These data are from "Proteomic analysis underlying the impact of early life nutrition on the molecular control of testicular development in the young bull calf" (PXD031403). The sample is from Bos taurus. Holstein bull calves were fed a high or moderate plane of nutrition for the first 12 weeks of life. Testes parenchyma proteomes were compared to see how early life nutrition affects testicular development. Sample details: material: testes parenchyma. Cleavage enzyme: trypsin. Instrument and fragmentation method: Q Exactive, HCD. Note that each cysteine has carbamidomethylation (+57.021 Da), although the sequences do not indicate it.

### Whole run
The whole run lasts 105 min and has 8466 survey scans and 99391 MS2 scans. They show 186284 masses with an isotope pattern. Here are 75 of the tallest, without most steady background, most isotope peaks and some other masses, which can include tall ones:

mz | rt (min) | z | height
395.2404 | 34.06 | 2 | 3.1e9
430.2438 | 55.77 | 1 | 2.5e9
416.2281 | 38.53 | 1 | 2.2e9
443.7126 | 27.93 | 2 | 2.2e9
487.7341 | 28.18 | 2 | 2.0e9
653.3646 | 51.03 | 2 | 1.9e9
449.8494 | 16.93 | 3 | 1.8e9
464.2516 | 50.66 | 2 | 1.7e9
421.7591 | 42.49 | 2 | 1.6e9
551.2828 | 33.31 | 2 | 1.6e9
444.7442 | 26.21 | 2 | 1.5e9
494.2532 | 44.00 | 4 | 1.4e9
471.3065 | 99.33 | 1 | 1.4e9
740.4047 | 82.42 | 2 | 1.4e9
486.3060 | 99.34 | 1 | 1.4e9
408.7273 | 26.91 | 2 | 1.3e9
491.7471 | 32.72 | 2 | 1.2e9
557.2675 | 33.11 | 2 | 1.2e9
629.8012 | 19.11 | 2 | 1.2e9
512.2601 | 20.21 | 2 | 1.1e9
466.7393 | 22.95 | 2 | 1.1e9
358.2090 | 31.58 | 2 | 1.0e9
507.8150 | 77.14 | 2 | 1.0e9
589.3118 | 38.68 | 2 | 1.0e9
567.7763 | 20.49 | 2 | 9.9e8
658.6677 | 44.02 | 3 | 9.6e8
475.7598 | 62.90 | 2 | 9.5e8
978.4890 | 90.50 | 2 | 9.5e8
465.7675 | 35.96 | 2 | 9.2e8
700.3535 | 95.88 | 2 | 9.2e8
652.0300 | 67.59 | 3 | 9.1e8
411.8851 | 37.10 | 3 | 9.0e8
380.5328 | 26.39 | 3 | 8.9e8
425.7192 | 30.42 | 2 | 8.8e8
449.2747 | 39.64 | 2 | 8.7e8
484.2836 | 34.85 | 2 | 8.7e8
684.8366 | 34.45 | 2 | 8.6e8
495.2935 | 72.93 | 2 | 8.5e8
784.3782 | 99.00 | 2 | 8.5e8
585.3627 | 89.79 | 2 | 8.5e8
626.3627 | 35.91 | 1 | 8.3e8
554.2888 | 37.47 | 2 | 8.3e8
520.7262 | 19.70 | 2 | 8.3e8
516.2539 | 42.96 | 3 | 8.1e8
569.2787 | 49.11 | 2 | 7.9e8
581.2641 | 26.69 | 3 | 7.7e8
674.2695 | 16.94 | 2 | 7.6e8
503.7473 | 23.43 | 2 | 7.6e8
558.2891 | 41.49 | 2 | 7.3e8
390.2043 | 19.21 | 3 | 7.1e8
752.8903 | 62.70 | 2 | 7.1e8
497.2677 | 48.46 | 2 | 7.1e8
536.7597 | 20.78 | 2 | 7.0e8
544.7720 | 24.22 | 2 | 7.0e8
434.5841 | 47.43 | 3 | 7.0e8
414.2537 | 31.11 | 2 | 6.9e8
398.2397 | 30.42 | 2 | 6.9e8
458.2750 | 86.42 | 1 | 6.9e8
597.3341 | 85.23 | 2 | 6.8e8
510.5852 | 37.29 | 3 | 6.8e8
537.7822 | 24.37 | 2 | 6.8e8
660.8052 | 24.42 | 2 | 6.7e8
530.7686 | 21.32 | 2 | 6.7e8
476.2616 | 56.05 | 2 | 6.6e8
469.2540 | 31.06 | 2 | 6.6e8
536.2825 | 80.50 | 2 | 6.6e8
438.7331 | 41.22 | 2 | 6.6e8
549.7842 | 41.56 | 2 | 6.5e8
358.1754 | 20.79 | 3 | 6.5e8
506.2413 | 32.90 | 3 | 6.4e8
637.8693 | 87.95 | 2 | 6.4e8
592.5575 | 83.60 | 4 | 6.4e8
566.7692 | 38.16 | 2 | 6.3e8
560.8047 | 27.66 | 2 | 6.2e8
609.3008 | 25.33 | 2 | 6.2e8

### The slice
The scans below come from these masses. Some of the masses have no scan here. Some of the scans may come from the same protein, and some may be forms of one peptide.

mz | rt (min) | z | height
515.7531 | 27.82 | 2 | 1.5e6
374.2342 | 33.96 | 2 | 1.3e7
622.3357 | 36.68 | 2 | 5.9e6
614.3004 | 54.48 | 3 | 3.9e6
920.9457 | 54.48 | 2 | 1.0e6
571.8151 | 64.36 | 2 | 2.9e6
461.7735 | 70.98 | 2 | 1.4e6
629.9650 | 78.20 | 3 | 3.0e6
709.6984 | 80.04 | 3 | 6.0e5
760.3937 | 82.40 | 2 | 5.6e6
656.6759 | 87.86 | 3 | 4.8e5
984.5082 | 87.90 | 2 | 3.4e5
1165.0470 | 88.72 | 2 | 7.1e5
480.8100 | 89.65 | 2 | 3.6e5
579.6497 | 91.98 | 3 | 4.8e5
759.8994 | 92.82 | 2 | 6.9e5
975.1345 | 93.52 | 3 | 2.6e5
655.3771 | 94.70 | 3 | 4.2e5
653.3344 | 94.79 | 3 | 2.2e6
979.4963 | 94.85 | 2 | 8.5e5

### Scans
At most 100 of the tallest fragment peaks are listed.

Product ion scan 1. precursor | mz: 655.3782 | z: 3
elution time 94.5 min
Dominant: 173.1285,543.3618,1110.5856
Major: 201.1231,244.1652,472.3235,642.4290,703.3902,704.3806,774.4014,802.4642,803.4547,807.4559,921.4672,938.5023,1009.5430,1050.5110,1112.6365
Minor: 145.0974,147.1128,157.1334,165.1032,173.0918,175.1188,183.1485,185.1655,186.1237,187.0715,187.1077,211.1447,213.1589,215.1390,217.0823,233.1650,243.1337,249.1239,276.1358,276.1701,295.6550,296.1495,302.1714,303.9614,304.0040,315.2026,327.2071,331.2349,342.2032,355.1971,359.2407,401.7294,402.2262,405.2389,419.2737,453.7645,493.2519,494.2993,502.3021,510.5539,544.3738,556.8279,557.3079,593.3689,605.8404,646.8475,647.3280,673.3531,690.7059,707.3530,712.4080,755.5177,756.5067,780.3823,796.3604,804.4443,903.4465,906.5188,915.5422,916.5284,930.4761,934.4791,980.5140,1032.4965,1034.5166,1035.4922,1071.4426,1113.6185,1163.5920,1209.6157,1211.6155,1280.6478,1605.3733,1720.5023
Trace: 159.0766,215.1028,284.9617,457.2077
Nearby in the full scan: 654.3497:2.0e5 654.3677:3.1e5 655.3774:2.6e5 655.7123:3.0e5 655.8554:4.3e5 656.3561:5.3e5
Leading candidate: GKLPIVNENDELVAIIAR (confidence 90%)
Fragment annotation: [(175.1188, "y1 +R"), (359.2407, "y3 +IA"), (472.3235, "y4 +I"), (543.3618, "y5 +A"), (642.4290, "y6 +V"), (755.5177, "y7 +L"), (1113.6185, "y10 +NDE"), (186.1237, "b2 +GK"), (1209.6157, "b11"), (803.4547, "b15(2+)")]
Likely also present: TVTAMDVVYALK/2 at m/z 655.85, with y1 147.1128, b2 201.1231, b3 302.1714, y3 331.2349, y4 494.2993, y5 593.3689, y7 807.4559, y8 938.5023, y9 1009.5430, y10 1110.5856

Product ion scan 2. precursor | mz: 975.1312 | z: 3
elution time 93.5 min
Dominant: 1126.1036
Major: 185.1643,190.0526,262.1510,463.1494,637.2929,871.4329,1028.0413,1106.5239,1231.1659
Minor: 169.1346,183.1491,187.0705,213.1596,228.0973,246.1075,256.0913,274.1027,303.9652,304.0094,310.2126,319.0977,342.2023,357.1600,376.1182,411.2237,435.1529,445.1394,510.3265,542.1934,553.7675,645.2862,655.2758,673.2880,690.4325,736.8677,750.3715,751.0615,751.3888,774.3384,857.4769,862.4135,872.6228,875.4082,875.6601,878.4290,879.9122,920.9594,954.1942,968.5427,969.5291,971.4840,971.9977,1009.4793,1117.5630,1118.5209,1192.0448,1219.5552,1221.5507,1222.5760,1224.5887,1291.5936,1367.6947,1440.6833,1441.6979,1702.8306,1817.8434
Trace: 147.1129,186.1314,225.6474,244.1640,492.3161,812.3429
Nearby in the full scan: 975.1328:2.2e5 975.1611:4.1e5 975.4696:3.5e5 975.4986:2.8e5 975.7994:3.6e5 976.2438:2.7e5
Leading candidate: VIESISPDGHEYIYVDPMQLPYDSR (confidence 90%)
Fragment annotation: [(262.1510, "y2 +SR"), (637.2929, "y5 +PYD"), (750.3715, "y6 +L"), (878.4290, "y7 +Q"), (1009.4793, "y8 +M"), (1106.5239, "y9 +P"), (553.7675, "y9(2+)"), (1221.5507, "y10 +D"), (1291.5936, "y22(2+)"), (213.1596, "b2 +VI"), (342.2023, "b3 +E"), (1440.6833, "b13"), (1702.8306, "b15 +YV"), (1817.8434, "b16 +D"), (411.2237, "b4-H2O"), (185.1643, "a2"), (357.1600, "int. PMQ"), (1441.6979, "b13 13C")]

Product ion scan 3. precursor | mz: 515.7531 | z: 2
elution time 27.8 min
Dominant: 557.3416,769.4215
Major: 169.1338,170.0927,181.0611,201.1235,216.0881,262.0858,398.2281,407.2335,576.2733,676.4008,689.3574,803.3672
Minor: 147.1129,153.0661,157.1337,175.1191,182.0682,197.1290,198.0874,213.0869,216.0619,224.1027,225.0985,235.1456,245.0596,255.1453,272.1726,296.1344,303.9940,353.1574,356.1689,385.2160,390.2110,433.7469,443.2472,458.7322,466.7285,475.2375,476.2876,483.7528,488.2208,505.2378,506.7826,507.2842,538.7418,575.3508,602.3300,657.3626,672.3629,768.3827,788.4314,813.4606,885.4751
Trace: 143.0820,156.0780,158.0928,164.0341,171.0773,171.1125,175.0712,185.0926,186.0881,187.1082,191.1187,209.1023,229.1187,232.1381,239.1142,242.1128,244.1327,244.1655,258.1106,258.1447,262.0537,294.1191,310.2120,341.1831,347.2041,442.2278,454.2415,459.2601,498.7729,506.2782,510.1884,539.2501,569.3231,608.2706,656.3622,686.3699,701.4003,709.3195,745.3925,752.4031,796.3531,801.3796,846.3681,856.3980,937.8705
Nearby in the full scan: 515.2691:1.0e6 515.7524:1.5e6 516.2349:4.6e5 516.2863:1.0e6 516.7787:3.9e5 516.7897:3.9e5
Leading candidate: NM(ox)PDPITAR (confidence 99%)
Fragment annotation: [(175.1191, "y1 +R"), (347.2041, "y3 +TA"), (557.3416, "y5 +PI"), (672.3629, "y6 +D"), (769.4215, "y7 +P"), (385.2160, "y7(2+)"), (458.7322, "y8(2+) +M(ox)"), (262.0858, "b2 +NM(ox)"), (158.0928, "y1-NH3"), (198.0874, "b2-CH4SO"), (245.0596, "b2-NH3"), (483.7528, "precursor-CH4SO(2+)")]

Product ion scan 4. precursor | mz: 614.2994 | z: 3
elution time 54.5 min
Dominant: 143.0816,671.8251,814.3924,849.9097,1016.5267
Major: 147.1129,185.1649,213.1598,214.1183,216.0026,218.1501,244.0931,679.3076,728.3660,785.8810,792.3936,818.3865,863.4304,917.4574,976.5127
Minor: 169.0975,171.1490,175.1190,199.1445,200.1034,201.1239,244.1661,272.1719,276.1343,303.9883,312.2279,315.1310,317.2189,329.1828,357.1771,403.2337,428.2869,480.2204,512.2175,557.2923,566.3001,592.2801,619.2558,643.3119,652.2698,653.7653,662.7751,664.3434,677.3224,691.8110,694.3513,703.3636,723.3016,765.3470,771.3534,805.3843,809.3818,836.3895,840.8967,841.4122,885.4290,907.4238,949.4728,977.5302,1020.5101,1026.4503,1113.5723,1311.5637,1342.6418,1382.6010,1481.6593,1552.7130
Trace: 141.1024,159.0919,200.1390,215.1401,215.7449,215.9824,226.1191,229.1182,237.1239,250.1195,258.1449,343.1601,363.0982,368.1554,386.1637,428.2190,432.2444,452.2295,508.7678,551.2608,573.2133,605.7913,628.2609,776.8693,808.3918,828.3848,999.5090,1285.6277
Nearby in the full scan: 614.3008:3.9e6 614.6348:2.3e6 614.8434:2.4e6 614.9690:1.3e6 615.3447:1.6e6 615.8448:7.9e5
Leading candidate: AAAGDLGGDHLALSCDVAK (confidence 99%)
Fragment annotation: [(147.1129, "y1 +K"), (218.1501, "y2 +A"), (317.2189, "y3 +V"), (432.2444, "y4 +D"), (592.2801, "y5 +C"), (679.3076, "y6 +S"), (792.3936, "y7 +L"), (863.4304, "y8 +A"), (976.5127, "y9 +L"), (1113.5723, "y10 +H"), (557.2923, "y10(2+)"), (1285.6277, "y12 +GD"), (643.3119, "y12(2+)"), (1342.6418, "y13 +G"), (671.8251, "y13(2+)"), (728.3660, "y14(2+) +L"), (785.8810, "y15(2+) +D"), (814.3924, "y16(2+) +G"), (849.9097, "y17(2+) +A"), (885.4290, "y18(2+) +A"), (143.0816, "b2 +AA"), (214.1183, "b3 +A"), (386.1637, "b5 +GD"), (200.1390, "y2-H2O"), (201.1239, "y2-NH3"), (776.8693, "y15-H2O(2+)"), (805.3843, "y16-H2O(2+)"), (840.8967, "y17-H2O(2+)"), (368.1554, "b5-H2O"), (200.1034, "int. AAG"), (229.1182, "int. DL"), (244.0931, "int. AGD"), (315.1310, "int. AAGD"), (343.1601, "int. GDLG"), (357.1771, "int. AGDL"), (363.0982, "int. SCD")]
Likely also present: LVVVDENDVVK/2 at m/z 614.84, with b2 213.1598, b3 312.2279, y6 703.3636, y7 818.3865, y8 917.4574, y9 1016.5267

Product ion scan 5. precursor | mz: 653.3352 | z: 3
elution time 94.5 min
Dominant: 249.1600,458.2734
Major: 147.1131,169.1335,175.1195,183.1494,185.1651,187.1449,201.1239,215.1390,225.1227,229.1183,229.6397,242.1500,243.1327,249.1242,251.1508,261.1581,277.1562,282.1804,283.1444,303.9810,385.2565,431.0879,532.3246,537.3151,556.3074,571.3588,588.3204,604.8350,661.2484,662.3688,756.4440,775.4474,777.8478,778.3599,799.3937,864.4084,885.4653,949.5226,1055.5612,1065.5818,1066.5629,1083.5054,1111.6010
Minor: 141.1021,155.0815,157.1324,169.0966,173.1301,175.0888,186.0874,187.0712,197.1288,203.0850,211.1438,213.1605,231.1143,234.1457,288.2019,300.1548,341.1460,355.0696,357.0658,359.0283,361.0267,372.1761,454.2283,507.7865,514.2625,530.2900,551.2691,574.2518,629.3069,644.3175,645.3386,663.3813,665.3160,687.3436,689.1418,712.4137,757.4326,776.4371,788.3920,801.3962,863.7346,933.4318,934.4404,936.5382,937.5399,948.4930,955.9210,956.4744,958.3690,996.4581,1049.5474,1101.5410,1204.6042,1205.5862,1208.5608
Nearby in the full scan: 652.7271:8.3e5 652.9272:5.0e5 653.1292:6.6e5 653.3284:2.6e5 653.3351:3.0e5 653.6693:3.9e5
Leading candidate: AMIEEIGSELEGQIPVSR (confidence 90%)
Fragment annotation: [(175.1195, "y1 +R"), (458.2734, "y4 +PVS"), (229.6397, "y4(2+)"), (571.3588, "y5 +I"), (756.4440, "y7 +GQ"), (885.4653, "y8 +E"), (203.0850, "b2 +AM"), (574.2518, "b5 +IEE"), (687.3436, "b6 +I"), (175.0888, "a2")]

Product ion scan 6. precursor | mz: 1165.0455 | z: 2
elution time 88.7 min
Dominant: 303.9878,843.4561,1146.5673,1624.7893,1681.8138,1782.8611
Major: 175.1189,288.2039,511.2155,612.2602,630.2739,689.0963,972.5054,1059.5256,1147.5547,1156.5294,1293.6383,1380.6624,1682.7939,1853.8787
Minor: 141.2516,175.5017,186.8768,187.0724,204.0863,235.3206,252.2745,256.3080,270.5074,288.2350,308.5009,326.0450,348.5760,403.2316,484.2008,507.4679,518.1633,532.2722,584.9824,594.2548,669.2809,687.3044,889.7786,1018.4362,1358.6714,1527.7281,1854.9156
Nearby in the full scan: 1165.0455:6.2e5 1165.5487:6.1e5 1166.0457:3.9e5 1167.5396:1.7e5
Leading candidate: GESTTATGPFSFSSEPTLEDIR (confidence 99%)
Fragment annotation: [(175.1189, "y1 +R"), (288.2039, "y2 +I"), (403.2316, "y3 +D"), (532.2722, "y4 +E"), (843.4561, "y7 +PTL"), (972.5054, "y8 +E"), (1059.5256, "y9 +S"), (1146.5673, "y10 +S"), (1293.6383, "y11 +F"), (1380.6624, "y12 +S"), (1527.7281, "y13 +F"), (1624.7893, "y14 +P"), (1681.8138, "y15 +G"), (1782.8611, "y16 +T"), (1853.8787, "y17 +A"), (187.0724, "b2 +GE"), (630.2739, "b7-H2O"), (687.3044, "b8-H2O"), (1018.4362, "b11-H2O"), (1156.5294, "precursor-NH3(2+)")]

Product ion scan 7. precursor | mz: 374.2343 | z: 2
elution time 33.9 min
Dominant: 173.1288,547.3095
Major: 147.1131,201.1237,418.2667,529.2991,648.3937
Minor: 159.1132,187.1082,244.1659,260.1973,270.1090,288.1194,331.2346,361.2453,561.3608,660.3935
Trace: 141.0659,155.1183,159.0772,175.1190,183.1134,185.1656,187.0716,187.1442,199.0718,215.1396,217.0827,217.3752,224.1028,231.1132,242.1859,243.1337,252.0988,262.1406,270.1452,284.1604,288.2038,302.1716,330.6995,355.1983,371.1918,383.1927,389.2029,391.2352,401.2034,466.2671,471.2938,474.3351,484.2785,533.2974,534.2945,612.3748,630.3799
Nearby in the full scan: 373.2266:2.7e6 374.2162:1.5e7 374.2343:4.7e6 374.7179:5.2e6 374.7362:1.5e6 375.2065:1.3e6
Leading candidate: VSSLTLK (confidence 99%)
Fragment annotation: [(147.1131, "y1 +K"), (260.1973, "y2 +L"), (361.2453, "y3 +T"), (561.3608, "y5 +SL"), (648.3937, "y6 +S"), (187.1082, "b2 +VS"), (242.1859, "y2-H2O"), (630.3799, "y6-H2O"), (159.1132, "a2"), (284.1604, "int. SLT-H2O"), (302.1716, "int. SLT"), (389.2029, "int. SSLT")]

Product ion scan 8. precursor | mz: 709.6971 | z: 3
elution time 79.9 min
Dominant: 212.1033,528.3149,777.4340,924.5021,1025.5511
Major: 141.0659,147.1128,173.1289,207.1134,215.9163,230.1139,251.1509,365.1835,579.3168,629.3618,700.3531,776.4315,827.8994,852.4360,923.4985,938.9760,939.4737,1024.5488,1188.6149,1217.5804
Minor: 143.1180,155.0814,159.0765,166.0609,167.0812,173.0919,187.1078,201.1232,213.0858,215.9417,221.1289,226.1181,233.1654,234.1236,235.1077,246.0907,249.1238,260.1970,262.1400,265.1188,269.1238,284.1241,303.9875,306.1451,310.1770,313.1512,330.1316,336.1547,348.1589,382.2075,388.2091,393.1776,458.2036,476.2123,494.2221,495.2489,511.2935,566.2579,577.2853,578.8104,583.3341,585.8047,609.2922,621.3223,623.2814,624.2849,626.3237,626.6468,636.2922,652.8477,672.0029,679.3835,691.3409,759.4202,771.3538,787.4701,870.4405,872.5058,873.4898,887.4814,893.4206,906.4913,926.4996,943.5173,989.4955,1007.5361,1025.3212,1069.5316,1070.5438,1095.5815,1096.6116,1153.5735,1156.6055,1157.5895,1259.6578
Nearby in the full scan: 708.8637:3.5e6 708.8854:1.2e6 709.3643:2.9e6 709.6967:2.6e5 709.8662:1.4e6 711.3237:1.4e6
Leading candidate: IHHGMDDLIGGGHSILEGLR (confidence 60%)
Fragment annotation: [(787.4701, "y7"), (1095.5815, "y11"), (870.4405, "y17(2+)"), (938.9760, "y18(2+) +H"), (672.0029, "y19(3+) +H"), (251.1509, "b2 +IH"), (388.2091, "b3 +H"), (939.4737, "y18(2+) 13C")]

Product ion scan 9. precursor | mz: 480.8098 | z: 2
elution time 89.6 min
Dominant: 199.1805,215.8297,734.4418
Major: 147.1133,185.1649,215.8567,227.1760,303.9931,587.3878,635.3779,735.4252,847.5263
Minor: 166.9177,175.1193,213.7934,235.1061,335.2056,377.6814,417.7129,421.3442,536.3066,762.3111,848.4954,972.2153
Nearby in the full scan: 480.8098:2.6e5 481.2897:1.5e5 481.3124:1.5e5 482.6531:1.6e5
Leading candidate: ILVVEFIK (confidence 99%)
Fragment annotation: [(147.1133, "y1 +K"), (536.3066, "y4 +EFI"), (635.3779, "y5 +V"), (734.4418, "y6 +V"), (847.5263, "y7 +L"), (227.1760, "b2 +IL"), (199.1805, "a2")]

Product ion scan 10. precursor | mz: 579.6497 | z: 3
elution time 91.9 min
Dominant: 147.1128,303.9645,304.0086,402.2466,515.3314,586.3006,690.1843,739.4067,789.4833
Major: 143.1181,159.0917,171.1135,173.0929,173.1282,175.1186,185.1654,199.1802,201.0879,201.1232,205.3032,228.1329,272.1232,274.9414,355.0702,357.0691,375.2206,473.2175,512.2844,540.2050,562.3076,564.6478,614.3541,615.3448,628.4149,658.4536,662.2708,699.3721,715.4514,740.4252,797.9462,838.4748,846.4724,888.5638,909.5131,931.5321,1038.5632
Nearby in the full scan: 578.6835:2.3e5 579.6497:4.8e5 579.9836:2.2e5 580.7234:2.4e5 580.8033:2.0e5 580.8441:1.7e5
Leading candidate: PNFNLLEAVNLHEVK (confidence 99%)
Fragment annotation: [(147.1128, "y1 +K"), (375.2206, "y3 +EV"), (512.2844, "y4 +H"), (739.4067, "y6 +NL"), (838.4748, "y7 +V"), (909.5131, "y8 +A"), (1038.5632, "y9 +E"), (473.2175, "b4"), (586.3006, "b5 +L"), (699.3721, "b6 +L")]

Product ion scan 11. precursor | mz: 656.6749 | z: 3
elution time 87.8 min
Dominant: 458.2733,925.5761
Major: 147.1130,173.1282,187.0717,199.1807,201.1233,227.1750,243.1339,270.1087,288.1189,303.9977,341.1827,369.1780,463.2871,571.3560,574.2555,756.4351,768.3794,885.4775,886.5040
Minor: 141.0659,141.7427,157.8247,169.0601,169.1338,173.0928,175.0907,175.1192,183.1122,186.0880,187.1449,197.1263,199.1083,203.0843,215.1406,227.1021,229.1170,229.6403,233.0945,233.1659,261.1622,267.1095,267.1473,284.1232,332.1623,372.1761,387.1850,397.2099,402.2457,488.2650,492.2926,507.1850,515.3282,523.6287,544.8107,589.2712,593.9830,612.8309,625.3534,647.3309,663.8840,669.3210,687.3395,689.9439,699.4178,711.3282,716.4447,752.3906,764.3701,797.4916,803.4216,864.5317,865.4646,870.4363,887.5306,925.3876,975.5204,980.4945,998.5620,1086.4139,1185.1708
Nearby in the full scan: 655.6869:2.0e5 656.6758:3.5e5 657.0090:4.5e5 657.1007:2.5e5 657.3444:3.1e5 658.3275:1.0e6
Leading candidate: AMIEEIGPELEGQIPVSR (confidence 99%)
Fragment annotation: [(175.1192, "y1 +R"), (458.2733, "y4 +PVS"), (229.6403, "y4(2+)"), (571.3560, "y5 +I"), (699.4178, "y6 +Q"), (756.4351, "y7 +G"), (885.4775, "y8 +E"), (998.5620, "y9 +L"), (612.8309, "y11(2+) +PE"), (203.0843, "b2 +AM"), (574.2555, "b5 +IEE"), (687.3395, "b6 +I"), (669.3210, "b6-H2O"), (175.0907, "a2"), (284.1232, "int. GPE"), (372.1761, "int. IEE"), (397.2099, "int. EIGP")]

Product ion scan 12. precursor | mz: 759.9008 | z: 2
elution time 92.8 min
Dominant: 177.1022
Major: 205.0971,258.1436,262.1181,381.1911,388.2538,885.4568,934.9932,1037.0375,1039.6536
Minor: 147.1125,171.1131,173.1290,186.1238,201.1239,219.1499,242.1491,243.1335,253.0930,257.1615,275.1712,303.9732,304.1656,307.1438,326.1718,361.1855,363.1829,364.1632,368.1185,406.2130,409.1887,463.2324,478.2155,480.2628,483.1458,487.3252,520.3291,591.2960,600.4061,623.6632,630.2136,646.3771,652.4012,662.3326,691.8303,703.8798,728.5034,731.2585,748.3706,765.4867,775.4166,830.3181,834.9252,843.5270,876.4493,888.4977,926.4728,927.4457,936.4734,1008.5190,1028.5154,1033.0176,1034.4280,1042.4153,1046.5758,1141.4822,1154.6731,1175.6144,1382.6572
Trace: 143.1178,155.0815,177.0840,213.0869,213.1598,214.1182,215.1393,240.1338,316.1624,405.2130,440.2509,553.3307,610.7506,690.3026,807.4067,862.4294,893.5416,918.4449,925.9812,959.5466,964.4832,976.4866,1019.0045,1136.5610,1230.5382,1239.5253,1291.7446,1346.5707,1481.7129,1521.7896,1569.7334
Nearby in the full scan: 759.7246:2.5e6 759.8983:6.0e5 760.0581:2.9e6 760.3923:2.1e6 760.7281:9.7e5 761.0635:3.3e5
Leading candidate: ETLESALIALDSEK (confidence 90%)
Fragment annotation: [(147.1125, "y1 +K"), (363.1829, "y3 +SE"), (478.2155, "y4 +D"), (591.2960, "y5 +L"), (662.3326, "y6 +A"), (775.4166, "y7 +I"), (888.4977, "y8 +L"), (959.5466, "y9 +A"), (1046.5758, "y10 +S"), (1175.6144, "y11 +E"), (258.1436, "y2-H2O"), (213.0869, "b2-H2O"), (326.1718, "b3-H2O")]

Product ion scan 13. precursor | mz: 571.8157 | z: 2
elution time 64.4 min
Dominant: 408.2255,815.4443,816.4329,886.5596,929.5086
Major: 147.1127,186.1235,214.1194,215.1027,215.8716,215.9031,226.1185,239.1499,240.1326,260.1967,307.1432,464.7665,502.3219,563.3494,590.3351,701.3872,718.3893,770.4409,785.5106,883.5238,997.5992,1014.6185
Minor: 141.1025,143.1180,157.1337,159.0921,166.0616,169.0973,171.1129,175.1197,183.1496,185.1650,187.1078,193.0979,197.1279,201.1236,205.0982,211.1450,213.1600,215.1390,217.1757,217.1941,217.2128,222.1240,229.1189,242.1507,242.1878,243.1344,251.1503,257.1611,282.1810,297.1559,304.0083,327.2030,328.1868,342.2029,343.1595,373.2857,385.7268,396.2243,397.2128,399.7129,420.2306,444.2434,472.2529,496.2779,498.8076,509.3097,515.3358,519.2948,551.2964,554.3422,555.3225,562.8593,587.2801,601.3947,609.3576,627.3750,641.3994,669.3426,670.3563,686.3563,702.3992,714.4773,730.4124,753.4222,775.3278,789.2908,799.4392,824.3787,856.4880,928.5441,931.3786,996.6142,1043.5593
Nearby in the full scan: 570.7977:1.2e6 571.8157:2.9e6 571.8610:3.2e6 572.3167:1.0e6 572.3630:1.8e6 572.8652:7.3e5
Leading candidate: VDLPQAVLCK (confidence 99%)
Fragment annotation: [(147.1127, "y1 +K"), (307.1432, "y2 +C"), (420.2306, "y3 +L"), (519.2948, "y4 +V"), (590.3351, "y5 +A"), (718.3893, "y6 +Q"), (815.4443, "y7 +P"), (408.2255, "y7(2+)"), (464.7665, "y8(2+) +L"), (1043.5593, "y9 +D"), (215.1027, "b2 +VD"), (328.1868, "b3 +L"), (399.7129, "y7-NH3(2+)"), (187.1078, "a2"), (297.1559, "int. PQA"), (396.2243, "int. PQAV"), (509.3097, "int. PQAVL"), (669.3426, "int. PQAVLC")]

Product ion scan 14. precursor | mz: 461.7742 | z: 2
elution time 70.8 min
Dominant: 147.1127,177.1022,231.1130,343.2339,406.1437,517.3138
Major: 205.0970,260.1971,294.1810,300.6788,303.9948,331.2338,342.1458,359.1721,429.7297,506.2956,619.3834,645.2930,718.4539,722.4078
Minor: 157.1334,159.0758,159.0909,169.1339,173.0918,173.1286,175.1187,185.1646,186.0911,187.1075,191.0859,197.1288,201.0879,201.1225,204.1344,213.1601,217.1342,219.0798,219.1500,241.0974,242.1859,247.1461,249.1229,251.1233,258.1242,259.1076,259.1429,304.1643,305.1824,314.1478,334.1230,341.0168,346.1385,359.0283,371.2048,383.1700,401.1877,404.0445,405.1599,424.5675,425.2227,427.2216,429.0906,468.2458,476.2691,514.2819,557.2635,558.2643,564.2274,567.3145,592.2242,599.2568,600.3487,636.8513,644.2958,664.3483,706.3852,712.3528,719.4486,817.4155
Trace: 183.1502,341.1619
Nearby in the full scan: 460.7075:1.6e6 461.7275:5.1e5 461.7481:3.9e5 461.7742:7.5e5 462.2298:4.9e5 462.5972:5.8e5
Leading candidate: GFVLYPVK (confidence 98%)
Fragment annotation: [(147.1127, "y1 +K"), (343.2339, "y3 +PV"), (506.2956, "y4 +Y"), (619.3834, "y5 +L"), (718.4539, "y6 +V"), (205.0970, "b2 +GF"), (304.1643, "b3 +V"), (177.1022, "a2")]
Likely also present: LNDHLLLVYTGK/3 at m/z 462.60, with y2 204.1344, y3 305.1824, y4 468.2458, y5 567.3145, b6 706.3852

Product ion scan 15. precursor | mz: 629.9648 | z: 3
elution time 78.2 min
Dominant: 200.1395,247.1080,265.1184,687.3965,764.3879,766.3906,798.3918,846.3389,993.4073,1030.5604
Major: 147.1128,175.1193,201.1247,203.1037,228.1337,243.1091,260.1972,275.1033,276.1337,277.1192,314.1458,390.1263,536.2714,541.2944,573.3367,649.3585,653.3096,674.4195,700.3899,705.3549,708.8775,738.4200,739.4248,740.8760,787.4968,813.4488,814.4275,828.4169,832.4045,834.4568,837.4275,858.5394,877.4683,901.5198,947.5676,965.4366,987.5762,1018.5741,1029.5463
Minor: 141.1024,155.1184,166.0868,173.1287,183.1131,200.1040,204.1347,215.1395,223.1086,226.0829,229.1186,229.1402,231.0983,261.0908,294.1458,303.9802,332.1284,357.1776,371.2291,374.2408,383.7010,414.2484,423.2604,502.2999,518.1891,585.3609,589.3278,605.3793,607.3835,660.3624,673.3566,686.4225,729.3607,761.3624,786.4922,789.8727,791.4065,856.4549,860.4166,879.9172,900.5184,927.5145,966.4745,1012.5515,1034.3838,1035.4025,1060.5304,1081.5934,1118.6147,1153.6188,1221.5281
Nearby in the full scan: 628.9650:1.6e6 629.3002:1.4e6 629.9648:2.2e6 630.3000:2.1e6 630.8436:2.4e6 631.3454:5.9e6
Leading candidate: EYDAGRDGFIDLM(ox)ELK (confidence 99%)
Fragment annotation: [(147.1128, "y1 +K"), (260.1972, "y2 +L"), (536.2714, "y4 +M(ox)E"), (649.3585, "y5 +L"), (764.3879, "y6 +D"), (877.4683, "y7 +I"), (705.3549, "y12(2+)"), (740.8760, "y13(2+) +A"), (798.3918, "y14(2+) +D"), (879.9172, "y15(2+) +Y"), (371.2291, "y3-H2O"), (585.3609, "y5-CH4SO"), (700.3899, "y6-CH4SO"), (673.3566, "y12-CH4SO(2+)"), (708.8775, "y13-CH4SO(2+)"), (766.3906, "y14-CH4SO(2+)"), (789.8727, "y14-NH3(2+)"), (275.1033, "b2-H2O"), (390.1263, "b3-H2O"), (518.1891, "b5-H2O"), (846.3389, "b8-H2O"), (993.4073, "b9-H2O"), (1221.5281, "b11-H2O"), (265.1184, "a2")]
Likely also present: NIEDVIAQGIGK/2 at m/z 628.85, with y2 204.1347, b2 228.1337, b3 357.1776, y4 374.2408, y5 502.2999, y6 573.3367, y7 686.4225, y9 900.5184

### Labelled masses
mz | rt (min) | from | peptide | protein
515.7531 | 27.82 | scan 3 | NM(ox)PDPITAR | RBBP9
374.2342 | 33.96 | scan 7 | VSSLTLK | NCAM1
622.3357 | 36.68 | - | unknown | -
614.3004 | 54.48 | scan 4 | AAAGDLGGDHLALSCDVAK | CBR4
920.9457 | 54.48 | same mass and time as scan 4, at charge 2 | AAAGDLGGDHLALSCDVAK | CBR4
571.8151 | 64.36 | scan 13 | VDLPQAVLCK | DCTPP1
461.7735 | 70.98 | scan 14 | GFVLYPVK | POLR2G
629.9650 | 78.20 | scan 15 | EYDAGRDGFIDLM(ox)ELK | EFHD2
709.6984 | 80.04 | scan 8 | IHHGMDDLIGGGHSILEGLR (uncertain) | GOSR2, if the peptide is right
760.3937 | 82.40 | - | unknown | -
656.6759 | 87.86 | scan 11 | AMIEEIGPELEGQIPVSR | a variant or close relative of BOLA-DMA
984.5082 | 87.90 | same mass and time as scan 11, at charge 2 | AMIEEIGPELEGQIPVSR | a variant or close relative of BOLA-DMA
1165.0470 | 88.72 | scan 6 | GESTTATGPFSFSSEPTLEDIR | DCTPP1
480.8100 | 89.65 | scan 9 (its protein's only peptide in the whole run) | ILVVEFIK | HERC6 (rests on one peptide)
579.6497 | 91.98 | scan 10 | PNFNLLEAVNLHEVK | PDGFRA
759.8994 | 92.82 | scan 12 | ETLESALIALDSEK | EHMT1
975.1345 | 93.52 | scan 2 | VIESISPDGHEYIYVDPMQLPYDSR | PDGFRA
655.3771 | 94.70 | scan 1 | GKLPIVNENDELVAIIAR | IMPDH2
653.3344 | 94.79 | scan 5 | AMIEEIGSELEGQIPVSR | BOLA-DMA
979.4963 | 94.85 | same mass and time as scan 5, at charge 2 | AMIEEIGSELEGQIPVSR | BOLA-DMA

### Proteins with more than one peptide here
- Scans 2 and 10: 2 peptides of Platelet-derived growth factor receptor alpha (PDGFRA, A0A3Q1ME99). These scans cover residues 319-333 and 561-585 of its 1098 residues.
- Scans 5 and 11: 2 peptides of Major histocompatibility complex, class II, DM alpha (BOLA-DMA, F1MLV2) or of its close relatives.
- Scans 6 and 13: 2 peptides of dCTP pyrophosphatase 1 (DCTPP1, Q32KY6). These scans cover residues 13-34 and 111-120 of its 169 residues.